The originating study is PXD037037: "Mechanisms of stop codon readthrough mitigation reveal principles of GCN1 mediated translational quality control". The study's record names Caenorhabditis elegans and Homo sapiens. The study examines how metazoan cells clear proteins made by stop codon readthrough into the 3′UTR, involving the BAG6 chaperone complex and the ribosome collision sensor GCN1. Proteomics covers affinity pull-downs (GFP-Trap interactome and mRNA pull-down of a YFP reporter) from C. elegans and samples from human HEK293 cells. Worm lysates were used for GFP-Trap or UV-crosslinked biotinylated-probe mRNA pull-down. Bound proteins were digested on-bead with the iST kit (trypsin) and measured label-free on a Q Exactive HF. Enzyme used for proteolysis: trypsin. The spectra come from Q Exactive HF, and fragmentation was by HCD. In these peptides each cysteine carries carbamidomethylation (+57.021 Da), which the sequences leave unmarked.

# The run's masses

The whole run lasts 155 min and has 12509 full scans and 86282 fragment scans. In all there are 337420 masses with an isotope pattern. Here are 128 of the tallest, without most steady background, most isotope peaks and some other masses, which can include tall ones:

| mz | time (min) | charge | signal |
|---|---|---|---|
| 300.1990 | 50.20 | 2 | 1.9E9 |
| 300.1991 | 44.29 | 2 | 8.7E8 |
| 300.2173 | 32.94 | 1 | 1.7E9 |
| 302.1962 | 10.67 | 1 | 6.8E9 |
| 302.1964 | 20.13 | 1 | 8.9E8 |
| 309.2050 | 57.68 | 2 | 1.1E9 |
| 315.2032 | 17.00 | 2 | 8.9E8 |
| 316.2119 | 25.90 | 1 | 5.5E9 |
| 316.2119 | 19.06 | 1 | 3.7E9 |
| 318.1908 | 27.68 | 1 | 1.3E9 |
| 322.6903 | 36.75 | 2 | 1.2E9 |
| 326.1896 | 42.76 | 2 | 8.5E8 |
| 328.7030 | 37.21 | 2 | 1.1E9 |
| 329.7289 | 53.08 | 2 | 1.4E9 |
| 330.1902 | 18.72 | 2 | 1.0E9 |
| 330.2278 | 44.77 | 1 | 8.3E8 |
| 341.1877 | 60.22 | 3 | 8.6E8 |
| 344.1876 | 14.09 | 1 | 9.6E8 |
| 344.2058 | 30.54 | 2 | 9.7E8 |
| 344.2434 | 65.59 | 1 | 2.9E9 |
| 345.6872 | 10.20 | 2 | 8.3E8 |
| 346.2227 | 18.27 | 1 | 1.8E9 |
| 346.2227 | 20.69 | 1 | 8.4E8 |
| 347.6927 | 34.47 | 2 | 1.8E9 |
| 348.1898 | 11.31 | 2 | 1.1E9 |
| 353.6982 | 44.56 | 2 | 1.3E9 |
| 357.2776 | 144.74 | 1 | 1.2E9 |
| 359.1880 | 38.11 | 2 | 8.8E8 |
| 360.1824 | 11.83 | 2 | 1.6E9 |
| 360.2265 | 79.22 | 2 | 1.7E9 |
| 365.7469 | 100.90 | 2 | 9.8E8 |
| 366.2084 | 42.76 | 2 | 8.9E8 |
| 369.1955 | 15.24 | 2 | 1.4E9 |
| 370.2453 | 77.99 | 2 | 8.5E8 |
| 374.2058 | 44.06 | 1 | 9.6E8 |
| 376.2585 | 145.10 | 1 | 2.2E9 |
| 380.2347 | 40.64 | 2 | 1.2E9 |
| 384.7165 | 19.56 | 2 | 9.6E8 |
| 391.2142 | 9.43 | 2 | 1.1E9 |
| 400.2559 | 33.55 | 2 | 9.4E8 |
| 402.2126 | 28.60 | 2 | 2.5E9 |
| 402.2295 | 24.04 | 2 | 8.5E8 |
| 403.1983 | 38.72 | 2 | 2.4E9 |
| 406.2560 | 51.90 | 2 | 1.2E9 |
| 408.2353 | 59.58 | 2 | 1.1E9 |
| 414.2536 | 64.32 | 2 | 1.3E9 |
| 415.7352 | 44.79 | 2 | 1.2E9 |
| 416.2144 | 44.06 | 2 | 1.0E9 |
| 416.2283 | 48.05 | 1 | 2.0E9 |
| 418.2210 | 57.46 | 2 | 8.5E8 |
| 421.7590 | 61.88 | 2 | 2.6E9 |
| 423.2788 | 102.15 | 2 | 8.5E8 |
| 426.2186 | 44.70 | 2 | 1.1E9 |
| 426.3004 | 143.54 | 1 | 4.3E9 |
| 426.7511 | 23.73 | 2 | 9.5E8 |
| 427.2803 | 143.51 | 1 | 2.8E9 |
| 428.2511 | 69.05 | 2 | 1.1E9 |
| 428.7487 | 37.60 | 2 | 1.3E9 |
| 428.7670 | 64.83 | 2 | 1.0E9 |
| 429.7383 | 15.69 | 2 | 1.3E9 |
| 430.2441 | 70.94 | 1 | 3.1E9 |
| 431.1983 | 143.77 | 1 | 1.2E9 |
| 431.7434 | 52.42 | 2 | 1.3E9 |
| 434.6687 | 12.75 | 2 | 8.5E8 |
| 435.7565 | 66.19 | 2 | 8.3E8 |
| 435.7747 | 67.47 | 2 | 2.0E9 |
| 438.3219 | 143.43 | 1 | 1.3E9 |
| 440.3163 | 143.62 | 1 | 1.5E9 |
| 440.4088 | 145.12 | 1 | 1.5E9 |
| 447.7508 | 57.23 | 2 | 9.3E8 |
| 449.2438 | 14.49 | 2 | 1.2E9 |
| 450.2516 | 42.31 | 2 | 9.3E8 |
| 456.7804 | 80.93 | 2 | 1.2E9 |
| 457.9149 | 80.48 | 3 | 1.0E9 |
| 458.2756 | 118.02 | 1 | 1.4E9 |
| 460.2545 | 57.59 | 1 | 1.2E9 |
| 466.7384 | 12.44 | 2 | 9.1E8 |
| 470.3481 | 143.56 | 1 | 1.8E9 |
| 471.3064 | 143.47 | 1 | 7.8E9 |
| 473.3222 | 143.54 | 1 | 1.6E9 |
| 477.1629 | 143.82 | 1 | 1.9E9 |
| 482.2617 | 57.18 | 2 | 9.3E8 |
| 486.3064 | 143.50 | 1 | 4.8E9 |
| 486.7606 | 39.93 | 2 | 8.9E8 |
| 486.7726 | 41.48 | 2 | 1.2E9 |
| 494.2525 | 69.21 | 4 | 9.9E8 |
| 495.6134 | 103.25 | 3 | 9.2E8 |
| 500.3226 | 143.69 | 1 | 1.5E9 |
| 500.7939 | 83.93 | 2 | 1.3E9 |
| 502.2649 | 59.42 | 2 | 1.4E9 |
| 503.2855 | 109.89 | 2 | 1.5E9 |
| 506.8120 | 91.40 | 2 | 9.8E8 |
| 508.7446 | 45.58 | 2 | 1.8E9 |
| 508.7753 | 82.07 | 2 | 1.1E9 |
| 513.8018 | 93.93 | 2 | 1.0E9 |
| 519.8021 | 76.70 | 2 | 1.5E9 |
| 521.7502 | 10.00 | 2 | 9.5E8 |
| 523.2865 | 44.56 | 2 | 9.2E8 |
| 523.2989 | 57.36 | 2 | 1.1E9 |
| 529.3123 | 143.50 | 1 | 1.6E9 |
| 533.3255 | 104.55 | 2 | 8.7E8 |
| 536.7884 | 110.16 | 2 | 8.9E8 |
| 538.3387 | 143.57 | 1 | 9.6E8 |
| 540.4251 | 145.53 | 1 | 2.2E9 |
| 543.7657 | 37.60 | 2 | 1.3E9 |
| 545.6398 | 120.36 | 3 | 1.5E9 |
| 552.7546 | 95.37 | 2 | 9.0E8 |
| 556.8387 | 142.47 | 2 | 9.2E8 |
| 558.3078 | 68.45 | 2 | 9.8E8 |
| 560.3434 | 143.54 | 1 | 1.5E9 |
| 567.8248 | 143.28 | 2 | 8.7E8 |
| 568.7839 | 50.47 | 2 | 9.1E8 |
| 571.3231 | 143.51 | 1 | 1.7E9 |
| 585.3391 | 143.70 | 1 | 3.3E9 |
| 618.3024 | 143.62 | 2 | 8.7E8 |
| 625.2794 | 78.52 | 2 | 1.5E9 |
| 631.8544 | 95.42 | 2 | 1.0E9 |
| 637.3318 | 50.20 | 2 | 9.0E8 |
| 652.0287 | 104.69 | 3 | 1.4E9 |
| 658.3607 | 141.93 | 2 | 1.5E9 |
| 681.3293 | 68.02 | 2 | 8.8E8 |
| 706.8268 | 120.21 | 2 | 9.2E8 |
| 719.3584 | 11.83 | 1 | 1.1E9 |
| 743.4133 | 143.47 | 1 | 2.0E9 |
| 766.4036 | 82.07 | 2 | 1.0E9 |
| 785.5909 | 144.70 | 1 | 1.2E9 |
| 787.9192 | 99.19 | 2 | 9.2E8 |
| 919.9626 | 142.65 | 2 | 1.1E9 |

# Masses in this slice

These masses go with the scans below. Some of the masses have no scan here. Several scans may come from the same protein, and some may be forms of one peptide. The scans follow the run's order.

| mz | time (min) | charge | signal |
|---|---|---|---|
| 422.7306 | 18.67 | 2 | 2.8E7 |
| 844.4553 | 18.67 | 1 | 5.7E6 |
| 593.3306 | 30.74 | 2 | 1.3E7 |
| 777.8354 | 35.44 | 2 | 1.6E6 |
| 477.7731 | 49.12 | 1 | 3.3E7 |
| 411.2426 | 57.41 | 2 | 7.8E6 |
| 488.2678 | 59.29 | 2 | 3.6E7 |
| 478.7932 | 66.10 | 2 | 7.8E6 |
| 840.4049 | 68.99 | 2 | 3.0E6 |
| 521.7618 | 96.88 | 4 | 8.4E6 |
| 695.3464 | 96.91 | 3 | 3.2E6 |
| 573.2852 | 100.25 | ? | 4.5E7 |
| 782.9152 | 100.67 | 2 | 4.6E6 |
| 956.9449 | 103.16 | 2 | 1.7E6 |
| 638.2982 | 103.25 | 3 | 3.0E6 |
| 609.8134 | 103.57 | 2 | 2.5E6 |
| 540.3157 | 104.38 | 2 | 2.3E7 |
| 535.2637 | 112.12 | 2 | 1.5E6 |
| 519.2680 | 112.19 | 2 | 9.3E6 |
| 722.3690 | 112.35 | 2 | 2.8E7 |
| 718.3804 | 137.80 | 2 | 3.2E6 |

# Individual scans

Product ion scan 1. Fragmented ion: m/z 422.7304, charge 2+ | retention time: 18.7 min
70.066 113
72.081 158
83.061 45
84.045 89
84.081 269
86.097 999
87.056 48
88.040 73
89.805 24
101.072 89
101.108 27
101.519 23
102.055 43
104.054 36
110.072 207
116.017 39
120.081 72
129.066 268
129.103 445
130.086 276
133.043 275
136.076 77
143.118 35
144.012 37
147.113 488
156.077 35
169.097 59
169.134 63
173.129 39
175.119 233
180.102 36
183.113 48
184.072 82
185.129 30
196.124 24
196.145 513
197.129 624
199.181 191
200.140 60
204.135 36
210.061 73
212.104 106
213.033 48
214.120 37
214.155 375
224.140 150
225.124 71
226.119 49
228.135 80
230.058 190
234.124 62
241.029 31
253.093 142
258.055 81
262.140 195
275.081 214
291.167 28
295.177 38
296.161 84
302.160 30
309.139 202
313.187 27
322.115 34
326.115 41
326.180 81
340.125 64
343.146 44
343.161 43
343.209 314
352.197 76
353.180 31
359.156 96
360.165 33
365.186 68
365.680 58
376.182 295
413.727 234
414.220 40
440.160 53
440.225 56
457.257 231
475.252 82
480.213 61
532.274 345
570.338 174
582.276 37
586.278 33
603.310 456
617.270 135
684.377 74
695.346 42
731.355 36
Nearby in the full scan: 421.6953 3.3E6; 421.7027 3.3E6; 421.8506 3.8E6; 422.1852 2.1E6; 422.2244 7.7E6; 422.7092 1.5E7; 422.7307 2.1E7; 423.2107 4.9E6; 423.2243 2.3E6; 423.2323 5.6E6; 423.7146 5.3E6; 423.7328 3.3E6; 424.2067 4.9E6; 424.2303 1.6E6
Sequence: QIAGVNDK
Conf.: 0.99
From: J domain-containing protein (dnj-29, Q9U1V9)
Identified fragments:
imm(V) 72.081
imm(Q-NH3) 84.045
imm(K-NH3) 84.081
imm(L/I) 86.097
imm(N) 87.056
imm(D) 88.040
a(1) 101.072
imm(K) 101.108
y(1)-H2O 129.103
y(1)-NH3 130.086
y(1) 147.113
a(2) 214.155
b(2)-H2O 224.140
b(2)-NH3 225.124
int(AGV) 228.135
y(2) 262.140
b(3)-H2O 295.177
b(3)-NH3 296.161
y(6)++ 302.160
b(3) 313.187
b(4)-H2O 352.197
b(4)-NH3 353.180
y(3)-NH3 359.156
y(3) 376.182
prec-H2O++ 413.727
prec-NH3++ 414.220
y(4) 475.252
y(5) 532.274
y(6)-NH3 586.278
y(6) 603.310

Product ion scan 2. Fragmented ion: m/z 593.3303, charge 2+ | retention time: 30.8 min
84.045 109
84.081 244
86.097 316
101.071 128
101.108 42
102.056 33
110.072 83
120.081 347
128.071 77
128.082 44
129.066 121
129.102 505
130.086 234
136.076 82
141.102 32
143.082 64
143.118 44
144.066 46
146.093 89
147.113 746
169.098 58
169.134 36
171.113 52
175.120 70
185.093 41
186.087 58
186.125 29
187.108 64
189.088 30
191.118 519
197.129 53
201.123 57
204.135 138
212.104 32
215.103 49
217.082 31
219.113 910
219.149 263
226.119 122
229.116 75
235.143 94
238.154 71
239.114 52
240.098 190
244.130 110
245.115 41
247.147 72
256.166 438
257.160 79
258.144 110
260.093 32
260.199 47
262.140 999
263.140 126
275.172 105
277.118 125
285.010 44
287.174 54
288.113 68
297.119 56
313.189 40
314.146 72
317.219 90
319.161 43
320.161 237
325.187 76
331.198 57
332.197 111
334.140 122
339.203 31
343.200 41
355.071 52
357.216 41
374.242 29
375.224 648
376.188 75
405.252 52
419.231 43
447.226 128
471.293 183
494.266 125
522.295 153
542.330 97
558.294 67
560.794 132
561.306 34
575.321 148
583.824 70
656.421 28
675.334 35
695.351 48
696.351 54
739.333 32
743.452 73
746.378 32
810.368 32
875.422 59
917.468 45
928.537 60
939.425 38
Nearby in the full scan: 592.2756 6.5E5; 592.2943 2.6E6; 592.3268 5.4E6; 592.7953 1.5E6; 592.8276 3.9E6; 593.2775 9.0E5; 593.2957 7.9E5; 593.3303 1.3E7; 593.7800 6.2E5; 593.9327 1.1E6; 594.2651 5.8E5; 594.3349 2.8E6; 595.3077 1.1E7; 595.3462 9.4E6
Sequence: not identified

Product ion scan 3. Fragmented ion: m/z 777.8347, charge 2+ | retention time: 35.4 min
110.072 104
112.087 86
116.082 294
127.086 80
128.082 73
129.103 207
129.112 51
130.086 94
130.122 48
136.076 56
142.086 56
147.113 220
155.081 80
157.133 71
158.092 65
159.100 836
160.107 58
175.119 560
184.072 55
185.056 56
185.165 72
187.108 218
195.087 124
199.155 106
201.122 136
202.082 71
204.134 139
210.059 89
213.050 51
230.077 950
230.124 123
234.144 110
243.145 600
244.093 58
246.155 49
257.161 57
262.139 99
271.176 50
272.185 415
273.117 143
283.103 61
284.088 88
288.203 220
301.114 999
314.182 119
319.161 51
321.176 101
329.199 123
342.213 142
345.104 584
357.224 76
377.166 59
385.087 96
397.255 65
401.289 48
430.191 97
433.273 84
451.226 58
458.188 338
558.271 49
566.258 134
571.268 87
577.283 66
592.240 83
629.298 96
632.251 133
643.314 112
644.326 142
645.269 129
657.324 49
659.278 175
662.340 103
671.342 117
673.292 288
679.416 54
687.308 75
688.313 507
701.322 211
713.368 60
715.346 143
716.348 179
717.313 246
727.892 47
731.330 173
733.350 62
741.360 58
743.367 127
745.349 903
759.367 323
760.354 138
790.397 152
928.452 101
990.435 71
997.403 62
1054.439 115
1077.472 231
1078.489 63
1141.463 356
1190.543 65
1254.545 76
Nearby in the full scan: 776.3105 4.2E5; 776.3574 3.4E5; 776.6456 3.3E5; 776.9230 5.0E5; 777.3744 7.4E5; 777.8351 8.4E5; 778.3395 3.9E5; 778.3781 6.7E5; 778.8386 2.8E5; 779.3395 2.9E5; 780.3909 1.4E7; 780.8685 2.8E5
Sequence: NDAISGGSEM[+15.9949]TVDDK
Conf.: 0.99
From: Protein transport protein Sec24C (sec-24.1, Q19371)
Identified fragments:
y(1)-H2O 129.103
y(1)-NH3 130.086
y(1) 147.113
a(2) 202.082
b(2)-NH3 213.050
b(2) 230.077
y(2) 262.139
a(3) 273.117
b(3)-H2O 283.103
b(3)-NH3 284.088
b(3) 301.114
y(3) 377.166
y(5) 577.283
y(10)-CH4SO 990.435
y(10) 1054.439
y(11)-CH4SO 1077.472
y(11) 1141.463
y(12) 1254.545

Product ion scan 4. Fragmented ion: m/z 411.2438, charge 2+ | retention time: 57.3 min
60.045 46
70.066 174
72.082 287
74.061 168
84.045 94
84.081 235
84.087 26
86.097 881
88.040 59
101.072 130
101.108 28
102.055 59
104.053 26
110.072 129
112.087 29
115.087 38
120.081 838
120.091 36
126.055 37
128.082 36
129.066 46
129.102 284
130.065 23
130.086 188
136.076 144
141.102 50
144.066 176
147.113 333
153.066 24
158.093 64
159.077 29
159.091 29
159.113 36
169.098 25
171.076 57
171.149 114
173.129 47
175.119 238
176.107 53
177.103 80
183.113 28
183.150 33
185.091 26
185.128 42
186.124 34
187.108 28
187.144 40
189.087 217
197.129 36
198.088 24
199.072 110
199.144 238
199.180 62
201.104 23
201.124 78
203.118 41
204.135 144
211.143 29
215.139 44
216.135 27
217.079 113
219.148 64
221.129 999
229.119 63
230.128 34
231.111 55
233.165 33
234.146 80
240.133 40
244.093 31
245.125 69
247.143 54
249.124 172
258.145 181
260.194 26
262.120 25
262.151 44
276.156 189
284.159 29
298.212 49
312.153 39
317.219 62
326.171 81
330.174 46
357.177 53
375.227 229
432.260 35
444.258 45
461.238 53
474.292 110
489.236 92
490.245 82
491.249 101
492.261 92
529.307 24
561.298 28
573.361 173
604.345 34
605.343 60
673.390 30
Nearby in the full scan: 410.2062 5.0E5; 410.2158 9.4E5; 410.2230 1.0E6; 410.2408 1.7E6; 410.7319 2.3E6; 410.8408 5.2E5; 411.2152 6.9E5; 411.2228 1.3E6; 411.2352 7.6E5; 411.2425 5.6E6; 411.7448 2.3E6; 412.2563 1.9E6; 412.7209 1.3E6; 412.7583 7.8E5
Sequence: TFVVVEK
Conf.: 0.99
From: Protein transport protein Sec24C (sec-24.1, Q19371)
Identified fragments:
imm(V) 72.082
a(1) 74.061
imm(E-H2O) 84.045
imm(K-NH3) 84.081
imm(K) 101.108
imm(E) 102.055
imm(F) 120.081
y(1)-H2O 129.102
y(1)-NH3 130.086
y(1) 147.113
a(2) 221.129
b(2)-H2O 231.111
b(2) 249.124
y(2)-H2O 258.145
y(2) 276.156
int(VVV) 298.212
y(3) 375.227
y(4) 474.292
y(5) 573.361

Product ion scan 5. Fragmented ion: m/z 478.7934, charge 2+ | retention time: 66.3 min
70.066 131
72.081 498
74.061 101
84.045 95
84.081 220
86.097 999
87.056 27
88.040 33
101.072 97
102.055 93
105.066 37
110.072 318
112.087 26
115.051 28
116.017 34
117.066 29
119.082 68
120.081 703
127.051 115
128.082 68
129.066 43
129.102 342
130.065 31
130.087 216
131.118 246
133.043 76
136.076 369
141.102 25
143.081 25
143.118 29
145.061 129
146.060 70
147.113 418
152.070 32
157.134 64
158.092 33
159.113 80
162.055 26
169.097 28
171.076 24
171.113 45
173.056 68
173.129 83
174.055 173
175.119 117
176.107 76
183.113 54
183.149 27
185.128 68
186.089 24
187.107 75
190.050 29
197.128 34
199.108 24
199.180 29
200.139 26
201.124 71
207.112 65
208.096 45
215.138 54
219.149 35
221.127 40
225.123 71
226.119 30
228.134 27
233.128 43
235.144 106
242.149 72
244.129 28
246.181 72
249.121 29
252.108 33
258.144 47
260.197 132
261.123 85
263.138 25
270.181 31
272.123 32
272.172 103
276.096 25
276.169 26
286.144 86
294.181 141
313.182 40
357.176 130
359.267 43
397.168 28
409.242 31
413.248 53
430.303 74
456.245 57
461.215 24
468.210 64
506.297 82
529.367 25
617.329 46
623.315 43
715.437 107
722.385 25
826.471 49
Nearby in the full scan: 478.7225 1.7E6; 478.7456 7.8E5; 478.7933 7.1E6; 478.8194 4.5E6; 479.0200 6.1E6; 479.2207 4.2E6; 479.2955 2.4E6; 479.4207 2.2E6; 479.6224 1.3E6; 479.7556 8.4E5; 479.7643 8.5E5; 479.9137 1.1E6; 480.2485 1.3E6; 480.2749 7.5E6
Sequence: LQGEVAVLK
Conf.: 0.99
From: VPS37 C-terminal domain-containing protein (vps-37, O44158)
Identified fragments:
imm(V) 72.081
imm(E-H2O) 84.045
imm(K-NH3) 84.081
imm(L/I) 86.097
imm(Q) 101.072
imm(E) 102.055
y(1)-H2O 129.102
y(1)-NH3 130.087
y(1) 147.113
b(2)-NH3 225.123
b(2) 242.149
y(2) 260.197
int(VAV) 270.181
int(GEVA) 357.176
y(3) 359.267
y(8)-H2O++ 413.248
y(4) 430.303
y(5) 529.367
y(7) 715.437
y(8)-NH3 826.471

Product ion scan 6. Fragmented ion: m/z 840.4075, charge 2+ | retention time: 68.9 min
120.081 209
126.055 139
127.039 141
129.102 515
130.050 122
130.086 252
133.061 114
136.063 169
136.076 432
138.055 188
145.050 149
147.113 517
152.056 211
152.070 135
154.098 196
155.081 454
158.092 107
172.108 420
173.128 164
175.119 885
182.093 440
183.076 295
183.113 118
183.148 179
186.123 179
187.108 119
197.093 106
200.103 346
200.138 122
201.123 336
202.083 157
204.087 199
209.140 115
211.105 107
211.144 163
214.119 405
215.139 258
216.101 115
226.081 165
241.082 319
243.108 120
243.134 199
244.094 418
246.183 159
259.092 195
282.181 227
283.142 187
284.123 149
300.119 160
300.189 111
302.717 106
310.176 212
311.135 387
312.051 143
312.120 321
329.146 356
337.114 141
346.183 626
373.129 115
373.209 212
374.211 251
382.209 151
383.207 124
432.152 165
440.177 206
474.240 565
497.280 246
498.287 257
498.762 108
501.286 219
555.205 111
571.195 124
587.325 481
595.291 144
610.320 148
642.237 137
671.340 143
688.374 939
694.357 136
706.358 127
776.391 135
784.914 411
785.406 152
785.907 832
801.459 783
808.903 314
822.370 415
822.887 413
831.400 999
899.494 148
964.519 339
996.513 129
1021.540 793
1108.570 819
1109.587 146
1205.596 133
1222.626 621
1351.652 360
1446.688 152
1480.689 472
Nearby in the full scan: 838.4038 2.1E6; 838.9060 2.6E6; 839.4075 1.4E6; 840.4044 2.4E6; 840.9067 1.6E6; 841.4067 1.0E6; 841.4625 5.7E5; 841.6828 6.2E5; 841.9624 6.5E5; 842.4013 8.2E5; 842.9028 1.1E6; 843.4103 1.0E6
Sequence: QAEENSGYLTLQGNR
Conf.: 0.99
From: Dual specificity mitogen-activated protein kinase kinase mek-1 (mek-1, Q21307)
Identified fragments:
imm(Y) 136.076
y(1)-NH3 158.092
a(2) 172.108
y(1) 175.119
b(2)-H2O 182.093
b(2)-NH3 183.076
b(2) 200.103
int(NS) 202.083
int(LT) 215.139
int(EN-H2O) 226.081
int(EE-H2O) 241.082
int(EN) 244.094
int(EE) 259.092
b(3)-H2O 311.135
b(3)-NH3 312.120
b(3) 329.146
y(3) 346.183
b(4)-H2O 440.177
y(4) 474.240
b(5)-NH3 555.205
y(5) 587.325
b(6)-NH3 642.237
y(6)-NH3 671.340
y(6) 688.374
y(7) 801.459
prec-H2O++ 831.400
y(8) 964.519
y(9) 1021.540
y(10) 1108.570
y(11)-NH3 1205.596
y(11) 1222.626
y(12) 1351.652
y(13) 1480.689

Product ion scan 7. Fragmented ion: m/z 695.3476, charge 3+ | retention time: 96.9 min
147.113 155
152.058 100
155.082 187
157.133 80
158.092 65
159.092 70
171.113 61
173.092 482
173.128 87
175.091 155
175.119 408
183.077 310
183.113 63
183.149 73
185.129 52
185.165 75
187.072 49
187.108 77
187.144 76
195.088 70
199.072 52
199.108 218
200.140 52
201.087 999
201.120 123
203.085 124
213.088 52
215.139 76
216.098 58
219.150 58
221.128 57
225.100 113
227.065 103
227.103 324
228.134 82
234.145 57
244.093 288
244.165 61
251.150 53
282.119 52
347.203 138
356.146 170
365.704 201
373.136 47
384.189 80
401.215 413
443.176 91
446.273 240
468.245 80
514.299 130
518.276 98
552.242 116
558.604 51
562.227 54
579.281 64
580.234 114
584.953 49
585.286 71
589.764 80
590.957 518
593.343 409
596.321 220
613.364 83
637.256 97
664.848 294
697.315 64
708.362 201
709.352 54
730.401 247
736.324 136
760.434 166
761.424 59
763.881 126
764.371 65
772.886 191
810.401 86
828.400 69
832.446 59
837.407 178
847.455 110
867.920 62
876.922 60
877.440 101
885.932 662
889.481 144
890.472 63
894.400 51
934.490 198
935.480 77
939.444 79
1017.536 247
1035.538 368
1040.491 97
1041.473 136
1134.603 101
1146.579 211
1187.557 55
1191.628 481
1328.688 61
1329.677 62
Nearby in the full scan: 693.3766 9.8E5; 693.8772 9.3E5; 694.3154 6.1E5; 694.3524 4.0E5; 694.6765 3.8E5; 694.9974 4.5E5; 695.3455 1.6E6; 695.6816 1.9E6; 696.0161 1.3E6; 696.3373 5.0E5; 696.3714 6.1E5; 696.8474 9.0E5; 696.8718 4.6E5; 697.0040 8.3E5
Sequence: EALPEESHGVTGFHFVTAR
Conf.: 0.99
From: LysM domain-containing protein (lmd-1, A5JYU6)
Identified fragments:
int(AL-CO) 157.133
y(1)-NH3 158.092
a(2) 173.092
y(1) 175.119
b(2)-H2O 183.077
int(AL) 185.129
int(HG) 195.088
int(PE-CO) 199.108
b(2) 201.087
int(SH) 225.100
int(PE) 227.103
int(SHG) 282.119
y(3) 347.203
int(PEE) 356.146
y(6)++ 365.704
int(PEES) 443.176
y(4) 446.273
y(9)++ 518.276
int(PEESH) 580.234
y(16)+++ 590.957
y(5) 593.343
y(11)++ 596.321
int(PEESHG) 637.256
y(12)++ 664.848
y(13)++ 708.362
y(6) 730.401
y(14)-H2O++ 763.881
y(14)-NH3++ 764.371
y(14)++ 772.886
y(15)-H2O++ 828.400
y(15)++ 837.407
y(16)-H2O++ 876.922
y(16)++ 885.932
y(8) 934.490
y(9)-H2O 1017.536
y(9) 1035.538
y(10) 1134.603
y(11) 1191.628
y(12) 1328.688

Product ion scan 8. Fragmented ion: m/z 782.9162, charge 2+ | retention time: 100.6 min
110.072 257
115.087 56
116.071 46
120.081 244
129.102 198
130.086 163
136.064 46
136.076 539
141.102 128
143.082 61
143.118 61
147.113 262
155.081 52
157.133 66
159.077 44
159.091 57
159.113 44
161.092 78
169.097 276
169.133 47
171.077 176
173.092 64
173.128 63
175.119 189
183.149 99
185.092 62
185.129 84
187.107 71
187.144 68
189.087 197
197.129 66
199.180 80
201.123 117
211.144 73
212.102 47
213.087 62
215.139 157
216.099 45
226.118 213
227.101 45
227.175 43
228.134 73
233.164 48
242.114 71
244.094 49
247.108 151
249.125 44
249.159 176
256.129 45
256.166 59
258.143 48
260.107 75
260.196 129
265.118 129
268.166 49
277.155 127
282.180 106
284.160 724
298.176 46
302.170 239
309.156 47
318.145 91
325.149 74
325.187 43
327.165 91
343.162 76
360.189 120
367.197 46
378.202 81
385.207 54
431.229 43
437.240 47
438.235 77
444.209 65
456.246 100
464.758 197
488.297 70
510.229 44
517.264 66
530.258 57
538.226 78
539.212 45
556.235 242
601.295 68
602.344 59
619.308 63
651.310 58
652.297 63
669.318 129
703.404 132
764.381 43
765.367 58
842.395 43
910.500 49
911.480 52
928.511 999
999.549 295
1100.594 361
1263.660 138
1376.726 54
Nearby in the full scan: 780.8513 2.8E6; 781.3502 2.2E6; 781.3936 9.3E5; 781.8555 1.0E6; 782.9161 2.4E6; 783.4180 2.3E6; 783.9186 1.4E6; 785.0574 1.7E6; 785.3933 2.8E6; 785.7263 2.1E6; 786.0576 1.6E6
Sequence: STLYTAPQTNDILK
Conf.: 0.99
From: Protein transport protein Sec24C (sec-24.1, Q19371)
Identified fragments:
y(1)-H2O 129.102
y(1)-NH3 130.086
imm(Y) 136.076
int(AP-CO) 141.102
y(1) 147.113
int(TA-H2O) 155.081
a(2) 161.092
int(AP) 169.097
b(2)-H2O 171.077
int(TA) 173.092
int(TL-CO) 187.144
b(2) 189.087
int(TL-H2O) 197.129
int(IL-CO) 199.180
int(TL) 215.139
int(TN) 216.099
int(PQ) 226.118
int(IL) 227.175
int(YT-H2O) 247.108
int(LY-CO) 249.159
y(2) 260.196
int(YT) 265.118
int(LY) 277.155
b(3)-H2O 284.160
b(3) 302.170
int(PQT-H2O) 309.156
int(PQT) 327.165
int(NDI) 343.162
int(TLY-H2O) 360.189
int(TLY) 378.202
int(TNDI) 444.209
y(8)-NH3++ 456.246
y(8)++ 464.758
int(PQTND) 556.235
y(5) 602.344
b(6)-H2O 619.308
int(PQTNDI) 669.318
y(6) 703.404
y(8)-H2O 910.500
y(8)-NH3 911.480
y(8) 928.511
y(9) 999.549
y(10) 1100.594
y(11) 1263.660
y(12) 1376.726

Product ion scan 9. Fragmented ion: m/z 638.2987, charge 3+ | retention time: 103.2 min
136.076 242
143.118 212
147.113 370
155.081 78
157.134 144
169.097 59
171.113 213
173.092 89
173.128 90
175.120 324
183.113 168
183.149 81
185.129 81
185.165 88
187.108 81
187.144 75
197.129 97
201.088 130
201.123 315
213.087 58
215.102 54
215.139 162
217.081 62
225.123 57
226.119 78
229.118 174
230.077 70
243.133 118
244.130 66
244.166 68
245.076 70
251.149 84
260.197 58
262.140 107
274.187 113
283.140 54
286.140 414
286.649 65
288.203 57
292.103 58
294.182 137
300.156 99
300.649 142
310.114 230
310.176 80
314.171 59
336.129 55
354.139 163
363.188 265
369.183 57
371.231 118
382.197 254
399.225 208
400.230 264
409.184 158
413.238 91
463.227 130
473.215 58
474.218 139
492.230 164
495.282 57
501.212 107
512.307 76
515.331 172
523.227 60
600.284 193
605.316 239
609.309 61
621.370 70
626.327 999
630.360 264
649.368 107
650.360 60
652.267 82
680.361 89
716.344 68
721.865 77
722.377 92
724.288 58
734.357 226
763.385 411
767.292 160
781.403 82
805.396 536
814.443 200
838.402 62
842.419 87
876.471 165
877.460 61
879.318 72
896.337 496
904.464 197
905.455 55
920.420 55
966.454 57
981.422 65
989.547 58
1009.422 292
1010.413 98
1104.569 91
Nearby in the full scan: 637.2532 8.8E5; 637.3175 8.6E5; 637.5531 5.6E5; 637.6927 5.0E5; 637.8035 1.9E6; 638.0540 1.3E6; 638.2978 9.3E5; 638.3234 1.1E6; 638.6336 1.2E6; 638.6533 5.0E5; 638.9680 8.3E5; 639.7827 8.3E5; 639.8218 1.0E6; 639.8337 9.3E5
Sequence: GDHVNEDELVAEIETDK
Conf.: 0.99
From: Dihydrolipoyllysine-residue succinyltransferase component of 2-oxoglutarate dehydrogenase complex, mitochondrial (dlst-1, O45148)
Identified fragments:
y(1) 147.113
y(3)-H2O++ 173.092
y(2)-H2O 244.130
y(2) 262.140
b(3)-H2O 292.103
int(VAE) 300.156
b(3) 310.114
int(AEI) 314.171
y(3) 363.188
b(4) 409.184
int(ELVA) 413.238
y(4)-H2O 474.218
y(4) 492.230
b(5) 523.227
y(5) 605.316
b(6) 652.267
y(6)-H2O 716.344
y(6) 734.357
b(7) 767.292
y(7) 805.396
b(8)-NH3 879.318
b(8) 896.337
y(8) 904.464
a(9) 981.422
b(9) 1009.422

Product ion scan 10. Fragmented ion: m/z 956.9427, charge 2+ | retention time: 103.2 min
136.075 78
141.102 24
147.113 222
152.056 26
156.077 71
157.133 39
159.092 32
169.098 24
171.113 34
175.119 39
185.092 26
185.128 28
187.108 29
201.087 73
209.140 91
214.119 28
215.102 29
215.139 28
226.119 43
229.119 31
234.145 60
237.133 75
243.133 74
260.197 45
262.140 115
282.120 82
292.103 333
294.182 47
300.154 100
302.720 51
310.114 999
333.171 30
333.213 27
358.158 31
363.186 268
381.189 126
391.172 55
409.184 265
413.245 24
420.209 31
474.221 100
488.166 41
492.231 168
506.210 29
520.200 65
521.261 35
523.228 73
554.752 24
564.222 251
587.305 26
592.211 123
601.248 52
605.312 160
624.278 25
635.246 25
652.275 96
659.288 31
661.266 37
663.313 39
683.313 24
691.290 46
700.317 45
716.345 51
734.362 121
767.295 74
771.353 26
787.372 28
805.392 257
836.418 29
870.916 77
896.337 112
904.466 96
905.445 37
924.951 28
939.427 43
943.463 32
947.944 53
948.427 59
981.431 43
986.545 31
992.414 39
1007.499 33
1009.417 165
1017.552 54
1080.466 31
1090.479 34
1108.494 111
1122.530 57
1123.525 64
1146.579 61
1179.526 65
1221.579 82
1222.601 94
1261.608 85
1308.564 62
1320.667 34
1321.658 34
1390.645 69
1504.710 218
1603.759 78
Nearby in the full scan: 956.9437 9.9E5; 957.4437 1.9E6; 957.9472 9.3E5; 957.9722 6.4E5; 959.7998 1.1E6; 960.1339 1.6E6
The same neutral mass as scan 9, at another charge and at about the same time. Recurring here: scan 9's y(1), y(2), y(3), y(4), y(5), y(6), y(7) and y(8).
Sequence: GDHVNEDELVAEIETDK
Conf.: 0.99
From: Dihydrolipoyllysine-residue succinyltransferase component of 2-oxoglutarate dehydrogenase complex, mitochondrial (dlst-1, O45148)
Identified fragments:
y(1) 147.113
int(VA) 171.113
int(AE) 201.087
int(HV-CO) 209.140
int(VN) 214.119
int(EL-CO) 215.139
int(HV) 237.133
int(EL) 243.133
y(2) 262.140
a(3) 282.120
b(3)-H2O 292.103
int(VAE) 300.154
b(3) 310.114
int(DEL) 358.158
y(3) 363.186
a(4) 381.189
b(4)-H2O 391.172
b(4) 409.184
y(4)-H2O 474.221
int(NEDE) 488.166
y(4) 492.231
b(5) 523.228
b(10)++ 554.752
y(5)-H2O 587.305
y(5) 605.312
b(6)-NH3 635.246
b(6) 652.275
y(6)-H2O 716.345
y(6) 734.362
b(7) 767.295
y(7)-H2O 787.372
y(7) 805.392
y(15)++ 870.916
b(8) 896.337
y(8) 904.466
prec-H2O++ 947.944
prec-NH3++ 948.427
a(9) 981.431
b(9)-NH3 992.414
b(9) 1009.417
y(9) 1017.552
b(10)-H2O 1090.479
b(10) 1108.494
y(10) 1146.579
b(11) 1179.526
y(11) 1261.608
b(12) 1308.564
y(12) 1390.645
y(13) 1504.710
y(14) 1603.759

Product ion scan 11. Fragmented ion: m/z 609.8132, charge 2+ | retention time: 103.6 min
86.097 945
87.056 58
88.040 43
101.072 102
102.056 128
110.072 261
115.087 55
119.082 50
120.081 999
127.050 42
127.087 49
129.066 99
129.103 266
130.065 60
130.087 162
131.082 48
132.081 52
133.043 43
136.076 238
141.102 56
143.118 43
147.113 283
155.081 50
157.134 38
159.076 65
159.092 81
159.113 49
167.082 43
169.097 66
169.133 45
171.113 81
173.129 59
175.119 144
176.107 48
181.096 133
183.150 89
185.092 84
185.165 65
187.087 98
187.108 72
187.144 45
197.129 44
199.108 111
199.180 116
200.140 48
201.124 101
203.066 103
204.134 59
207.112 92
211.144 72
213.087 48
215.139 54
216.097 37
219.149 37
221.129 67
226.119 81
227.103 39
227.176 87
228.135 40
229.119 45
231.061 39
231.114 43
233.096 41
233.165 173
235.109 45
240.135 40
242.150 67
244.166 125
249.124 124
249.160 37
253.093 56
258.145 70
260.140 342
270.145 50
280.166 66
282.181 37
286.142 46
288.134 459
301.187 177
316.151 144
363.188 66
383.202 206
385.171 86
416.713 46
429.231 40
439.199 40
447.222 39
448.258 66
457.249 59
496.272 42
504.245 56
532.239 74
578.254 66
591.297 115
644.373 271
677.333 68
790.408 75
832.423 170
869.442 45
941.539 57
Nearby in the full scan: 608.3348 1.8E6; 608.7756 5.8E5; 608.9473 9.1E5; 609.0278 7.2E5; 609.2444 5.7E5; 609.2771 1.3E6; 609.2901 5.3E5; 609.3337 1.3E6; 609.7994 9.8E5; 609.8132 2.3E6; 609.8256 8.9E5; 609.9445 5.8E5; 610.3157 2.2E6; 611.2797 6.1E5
Sequence: TWVPATDFPGK
Conf.: 0.99
From: Reticulon-like protein (ret-1, Q23188)
Identified fragments:
imm(D) 88.040
imm(F) 120.081
y(1)-H2O 129.103
y(1)-NH3 130.087
y(1) 147.113
imm(W) 159.092
y(2)-NH3 187.108
y(2) 204.134
a(2) 260.140
int(PAT) 270.145
b(2) 288.134
y(3) 301.187
int(PATD) 385.171
y(8)++ 416.713
y(4) 448.258
int(PATDF) 532.239
y(8) 832.423

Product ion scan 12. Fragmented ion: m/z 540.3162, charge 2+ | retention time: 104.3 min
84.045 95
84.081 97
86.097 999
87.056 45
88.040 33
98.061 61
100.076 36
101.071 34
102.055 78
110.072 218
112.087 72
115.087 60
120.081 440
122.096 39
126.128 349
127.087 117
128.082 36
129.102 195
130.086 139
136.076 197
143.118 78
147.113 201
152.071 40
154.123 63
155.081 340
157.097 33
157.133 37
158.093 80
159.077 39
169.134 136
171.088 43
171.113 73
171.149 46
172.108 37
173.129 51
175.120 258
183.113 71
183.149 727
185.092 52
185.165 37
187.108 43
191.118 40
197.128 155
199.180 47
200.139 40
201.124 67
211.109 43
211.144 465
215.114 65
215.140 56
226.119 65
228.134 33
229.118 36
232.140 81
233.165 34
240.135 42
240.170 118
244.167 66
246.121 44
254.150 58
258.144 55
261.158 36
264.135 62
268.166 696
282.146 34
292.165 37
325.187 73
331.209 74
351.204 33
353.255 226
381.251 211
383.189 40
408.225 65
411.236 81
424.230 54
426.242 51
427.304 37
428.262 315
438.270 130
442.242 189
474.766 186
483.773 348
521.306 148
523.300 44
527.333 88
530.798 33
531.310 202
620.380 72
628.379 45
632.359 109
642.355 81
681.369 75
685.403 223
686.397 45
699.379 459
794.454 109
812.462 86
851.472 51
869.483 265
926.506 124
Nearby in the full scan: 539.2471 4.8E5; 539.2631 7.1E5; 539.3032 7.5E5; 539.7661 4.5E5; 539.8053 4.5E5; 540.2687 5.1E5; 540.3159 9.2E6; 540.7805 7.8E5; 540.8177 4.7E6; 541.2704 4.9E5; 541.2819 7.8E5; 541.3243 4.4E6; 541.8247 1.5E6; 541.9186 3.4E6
Sequence: VAPLGPEQLR
Conf.: 0.98
From: Isoform 3 of Zinc finger protein 839 (ZNF839, A8K0R7-5, Homo sapiens)
Identified fragments:
imm(E-H2O) 84.045
imm(L/I) 86.097
imm(Q) 101.071
imm(E) 102.055
imm(R-NH3) 112.087
a(2) 143.118
y(1)-NH3 158.093
b(2) 171.113
y(1) 175.120
a(3) 240.170
b(3) 268.166
a(4) 353.255
b(4) 381.251
b(5) 438.270
prec-H2O++ 531.310
y(5) 642.355
y(6)-H2O 681.369
y(6) 699.379
y(7)-H2O 794.454
y(7) 812.462

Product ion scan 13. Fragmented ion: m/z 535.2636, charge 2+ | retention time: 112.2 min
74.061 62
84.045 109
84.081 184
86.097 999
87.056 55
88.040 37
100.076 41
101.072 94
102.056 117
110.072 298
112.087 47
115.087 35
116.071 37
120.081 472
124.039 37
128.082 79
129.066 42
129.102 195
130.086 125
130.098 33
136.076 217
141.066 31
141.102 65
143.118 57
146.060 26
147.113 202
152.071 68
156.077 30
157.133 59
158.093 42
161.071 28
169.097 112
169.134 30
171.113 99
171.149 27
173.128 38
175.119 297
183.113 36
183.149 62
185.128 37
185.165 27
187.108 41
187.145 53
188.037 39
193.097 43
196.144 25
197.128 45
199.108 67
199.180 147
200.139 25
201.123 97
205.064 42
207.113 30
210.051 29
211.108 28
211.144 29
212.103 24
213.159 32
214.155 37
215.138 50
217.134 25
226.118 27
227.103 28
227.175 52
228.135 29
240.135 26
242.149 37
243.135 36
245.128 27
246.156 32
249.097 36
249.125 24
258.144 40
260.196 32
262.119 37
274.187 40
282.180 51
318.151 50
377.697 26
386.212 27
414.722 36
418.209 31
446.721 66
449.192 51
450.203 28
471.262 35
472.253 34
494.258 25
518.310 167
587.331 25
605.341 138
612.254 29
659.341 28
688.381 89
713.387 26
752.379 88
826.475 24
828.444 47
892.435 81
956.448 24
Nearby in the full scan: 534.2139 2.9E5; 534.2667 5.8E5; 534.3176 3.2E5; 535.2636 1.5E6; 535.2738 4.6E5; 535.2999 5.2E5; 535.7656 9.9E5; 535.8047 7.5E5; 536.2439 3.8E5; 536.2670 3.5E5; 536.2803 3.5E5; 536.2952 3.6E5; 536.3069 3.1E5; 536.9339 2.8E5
Sequence: LGM[+15.9949]M[+15.9949]SPFVR
Conf.: 0.99
From: Dihydrolipoyllysine-residue succinyltransferase component of 2-oxoglutarate dehydrogenase complex, mitochondrial (dlst-1, O45148)
Identified fragments:
imm(L/I) 86.097
imm(R-NH3) 112.087
imm(F) 120.081
a(2) 143.118
y(1)-NH3 158.093
b(2) 171.113
y(1) 175.119
y(2) 274.187
b(3) 318.151
y(4) 518.310
y(5)-H2O 587.331
y(5) 605.341
y(6)-CH4SO 688.381
y(6) 752.379
y(8)-CH4SO 892.435

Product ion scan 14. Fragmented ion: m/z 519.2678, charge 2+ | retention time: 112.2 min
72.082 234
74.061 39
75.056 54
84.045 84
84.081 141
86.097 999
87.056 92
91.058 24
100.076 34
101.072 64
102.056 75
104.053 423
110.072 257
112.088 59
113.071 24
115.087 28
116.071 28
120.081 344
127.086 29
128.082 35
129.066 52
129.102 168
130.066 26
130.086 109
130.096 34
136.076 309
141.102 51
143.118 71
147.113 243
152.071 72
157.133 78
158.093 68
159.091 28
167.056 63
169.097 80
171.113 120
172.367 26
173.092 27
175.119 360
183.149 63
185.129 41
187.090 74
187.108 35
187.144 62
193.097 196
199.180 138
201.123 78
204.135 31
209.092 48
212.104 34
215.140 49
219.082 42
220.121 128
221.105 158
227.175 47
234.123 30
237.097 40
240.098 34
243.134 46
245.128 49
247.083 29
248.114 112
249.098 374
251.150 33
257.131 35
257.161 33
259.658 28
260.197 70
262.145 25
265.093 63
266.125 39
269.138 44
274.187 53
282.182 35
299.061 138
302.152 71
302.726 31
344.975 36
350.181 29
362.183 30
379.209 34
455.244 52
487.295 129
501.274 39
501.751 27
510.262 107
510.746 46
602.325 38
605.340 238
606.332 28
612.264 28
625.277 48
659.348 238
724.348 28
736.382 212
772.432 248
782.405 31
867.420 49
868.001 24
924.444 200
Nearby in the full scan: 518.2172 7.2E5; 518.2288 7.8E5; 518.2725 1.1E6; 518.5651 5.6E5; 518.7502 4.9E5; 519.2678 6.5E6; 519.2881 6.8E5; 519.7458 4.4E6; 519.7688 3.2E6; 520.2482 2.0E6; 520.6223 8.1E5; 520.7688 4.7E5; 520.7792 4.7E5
Against scan 13, this peptide measures about 31.99 Da lighter. Shared peaks include scan 13's b(2), y(1), y(2) and y(5).
Sequence: LGMMSPFVR
Conf.: 0.99
From: Dihydrolipoyllysine-residue succinyltransferase component of 2-oxoglutarate dehydrogenase complex, mitochondrial (dlst-1, O45148)
Identified fragments:
imm(V) 72.082
imm(L/I) 86.097
imm(M) 104.053
imm(R-NH3) 112.088
imm(F) 120.081
a(2) 143.118
y(1)-NH3 158.093
b(2) 171.113
y(1) 175.119
y(2)-NH3 257.161
y(4)++ 259.658
y(2) 274.187
b(3) 302.152
prec-H2O++ 510.262
y(5) 605.340
y(6) 736.382
y(7) 867.420
y(8) 924.444

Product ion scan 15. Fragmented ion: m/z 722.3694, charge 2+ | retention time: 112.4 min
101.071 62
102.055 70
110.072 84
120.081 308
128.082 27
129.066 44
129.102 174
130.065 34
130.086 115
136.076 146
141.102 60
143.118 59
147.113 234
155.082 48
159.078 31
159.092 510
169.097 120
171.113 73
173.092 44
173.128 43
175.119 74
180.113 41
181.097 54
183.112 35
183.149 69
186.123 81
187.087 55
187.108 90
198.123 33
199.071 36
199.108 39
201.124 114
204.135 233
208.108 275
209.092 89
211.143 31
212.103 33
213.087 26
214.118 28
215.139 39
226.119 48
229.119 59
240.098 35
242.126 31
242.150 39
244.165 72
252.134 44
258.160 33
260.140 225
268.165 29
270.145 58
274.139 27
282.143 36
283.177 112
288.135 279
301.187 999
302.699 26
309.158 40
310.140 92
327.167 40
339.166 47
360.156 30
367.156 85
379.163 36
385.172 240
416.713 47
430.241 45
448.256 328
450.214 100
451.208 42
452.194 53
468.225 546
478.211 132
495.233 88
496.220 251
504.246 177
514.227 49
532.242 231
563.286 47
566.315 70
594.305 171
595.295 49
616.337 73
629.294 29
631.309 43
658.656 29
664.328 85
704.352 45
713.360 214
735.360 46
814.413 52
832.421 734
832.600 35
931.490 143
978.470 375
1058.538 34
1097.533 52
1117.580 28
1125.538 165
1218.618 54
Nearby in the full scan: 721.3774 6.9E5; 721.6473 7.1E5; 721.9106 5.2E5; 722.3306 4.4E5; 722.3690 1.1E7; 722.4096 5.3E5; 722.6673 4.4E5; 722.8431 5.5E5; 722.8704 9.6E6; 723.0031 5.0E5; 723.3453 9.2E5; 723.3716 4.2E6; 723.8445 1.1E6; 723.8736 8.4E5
Compared with scan 11, this peptide measures about 225.11 Da heavier. Shared peaks include scan 11's y(1), y(2), y(3), y(4), y(8) and y(8)++.
Sequence: QPTWVPATDFPGK
Conf.: 0.99
From: Reticulon-like protein (ret-1, Q23188)
Identified fragments:
a(1) 101.071
imm(F) 120.081
y(1)-H2O 129.102
y(1)-NH3 130.086
int(PA-CO) 141.102
y(1) 147.113
int(PG) 155.082
imm(W) 159.092
int(PA) 169.097
int(PT-CO) 171.113
int(AT) 173.092
int(PT-H2O) 181.097
y(2)-H2O 186.123
y(2)-NH3 187.108
a(2) 198.123
int(PT) 199.108
y(2) 204.135
b(2)-H2O 208.108
b(2)-NH3 209.092
b(2) 226.119
int(PAT-H2O) 252.134
int(TW-CO) 260.140
int(VPA) 268.165
int(PAT) 270.145
y(3)-H2O 283.177
int(TW) 288.135
y(3) 301.187
b(3)-H2O 309.158
b(3)-NH3 310.140
b(3) 327.167
int(DFP) 360.156
int(PATD) 385.172
y(8)++ 416.713
y(4) 448.256
b(4)-H2O 495.233
b(4)-NH3 496.220
int(PATDF) 532.242
y(5) 563.286
b(5)-H2O 594.305
int(PATDFP) 629.294
y(6) 664.328
prec-H2O++ 713.360
y(8)-H2O 814.413
y(8) 832.421
y(9) 931.490
b(9)-H2O 978.470
y(10) 1117.580
b(10)-H2O 1125.538
y(11) 1218.618

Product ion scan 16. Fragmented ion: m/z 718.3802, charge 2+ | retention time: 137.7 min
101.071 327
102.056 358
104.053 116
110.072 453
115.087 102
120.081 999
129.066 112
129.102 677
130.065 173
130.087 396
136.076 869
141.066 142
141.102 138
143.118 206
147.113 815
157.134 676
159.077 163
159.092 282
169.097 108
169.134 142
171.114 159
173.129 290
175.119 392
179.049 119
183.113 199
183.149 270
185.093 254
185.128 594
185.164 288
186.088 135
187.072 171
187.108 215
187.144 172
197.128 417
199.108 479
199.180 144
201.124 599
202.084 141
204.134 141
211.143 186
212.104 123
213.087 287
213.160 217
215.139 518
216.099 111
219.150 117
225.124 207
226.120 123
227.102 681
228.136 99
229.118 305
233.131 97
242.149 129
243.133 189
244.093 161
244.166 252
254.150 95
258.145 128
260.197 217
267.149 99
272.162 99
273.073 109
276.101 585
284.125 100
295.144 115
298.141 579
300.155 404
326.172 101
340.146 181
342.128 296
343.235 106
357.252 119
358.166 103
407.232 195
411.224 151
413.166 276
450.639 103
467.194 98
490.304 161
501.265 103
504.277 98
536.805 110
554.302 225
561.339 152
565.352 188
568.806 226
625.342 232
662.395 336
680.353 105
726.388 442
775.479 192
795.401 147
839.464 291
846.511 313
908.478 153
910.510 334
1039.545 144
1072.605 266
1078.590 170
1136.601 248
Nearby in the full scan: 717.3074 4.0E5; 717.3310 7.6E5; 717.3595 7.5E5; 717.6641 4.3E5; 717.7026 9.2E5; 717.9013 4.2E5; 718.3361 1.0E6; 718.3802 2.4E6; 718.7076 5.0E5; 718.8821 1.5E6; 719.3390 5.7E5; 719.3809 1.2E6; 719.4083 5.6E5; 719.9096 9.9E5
Sequence: LADPEALTAFM[+15.9949]LK
Conf.: 0.99
From: Protein transport protein Sec24C (sec-24.1, Q19371)
Identified fragments:
imm(E) 102.056
imm(M) 104.053
imm(F) 120.081
y(1)-H2O 129.102
y(1)-NH3 130.087
y(1) 147.113
a(2) 157.134
b(2) 185.128
y(2) 260.197
a(3) 272.162
int(ADP) 284.125
int(PEA) 298.141
b(3) 300.155
int(DPE) 342.128
y(3)-CH4SO 343.235
y(3) 407.232
int(PEAL) 411.224
int(ADPE) 413.166
int(TAFM[+15.9949]) 467.194
y(4)-CH4SO 490.304
y(10)-CH4SO++ 536.805
y(4) 554.302
y(5)-CH4SO 561.339
y(10)++ 568.806
y(5) 625.342
y(6) 726.388
y(7) 839.464
y(8)-CH4SO 846.511
y(8) 910.510
y(9) 1039.545
y(10)-CH4SO 1072.605
y(10) 1136.601

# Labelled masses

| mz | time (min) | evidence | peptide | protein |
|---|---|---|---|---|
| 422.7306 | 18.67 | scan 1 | QIAGVNDK | dnj-29 |
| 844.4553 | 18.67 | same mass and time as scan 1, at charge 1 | QIAGVNDK | dnj-29 |
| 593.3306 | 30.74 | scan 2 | unassigned | - |
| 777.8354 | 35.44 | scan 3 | NDAISGGSEM[+15.9949]TVDDK | sec-24.1 |
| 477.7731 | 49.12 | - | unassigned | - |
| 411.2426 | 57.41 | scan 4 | TFVVVEK | sec-24.1 |
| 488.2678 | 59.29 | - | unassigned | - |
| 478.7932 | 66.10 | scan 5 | LQGEVAVLK | vps-37 |
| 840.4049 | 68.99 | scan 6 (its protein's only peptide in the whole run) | QAEENSGYLTLQGNR | mek-1 (rests on one peptide) |
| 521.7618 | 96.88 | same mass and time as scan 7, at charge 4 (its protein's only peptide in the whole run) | EALPEESHGVTGFHFVTAR | lmd-1 (rests on one peptide) |
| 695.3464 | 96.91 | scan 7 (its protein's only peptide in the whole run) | EALPEESHGVTGFHFVTAR | lmd-1 (rests on one peptide) |
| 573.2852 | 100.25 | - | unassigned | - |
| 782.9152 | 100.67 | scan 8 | STLYTAPQTNDILK | sec-24.1 |
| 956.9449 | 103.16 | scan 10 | GDHVNEDELVAEIETDK | dlst-1 |
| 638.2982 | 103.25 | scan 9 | GDHVNEDELVAEIETDK | dlst-1 |
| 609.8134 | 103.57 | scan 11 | TWVPATDFPGK | ret-1 |
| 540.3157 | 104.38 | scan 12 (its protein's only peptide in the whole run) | VAPLGPEQLR | ZNF839 (rests on one peptide) |
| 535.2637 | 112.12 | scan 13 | LGM[+15.9949]M[+15.9949]SPFVR | dlst-1 |
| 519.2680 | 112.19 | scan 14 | LGMMSPFVR | dlst-1 |
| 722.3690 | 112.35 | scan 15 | QPTWVPATDFPGK | ret-1 |
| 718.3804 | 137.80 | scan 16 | LADPEALTAFM[+15.9949]LK | sec-24.1 |

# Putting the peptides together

- Scans 3, 4, 8 and 16: 4 peptides of Protein transport protein Sec24C (sec-24.1, Q19371). These scans cover residues 408-421, 870-882, 943-957 and 1081-1087 of its 1126 residues.
- Scans 9, 10, 13 and 14: 2 peptides of Dihydrolipoyllysine-residue succinyltransferase component of 2-oxoglutarate dehydrogenase complex, mitochondrial (dlst-1, O45148). These scans cover residues 87-103 and 290-298 of its 463 residues.
- Scans 11 and 15: 2 peptides of Reticulon-like protein (ret-1, Q23188). These scans cover residues 14-26 of its 222 residues.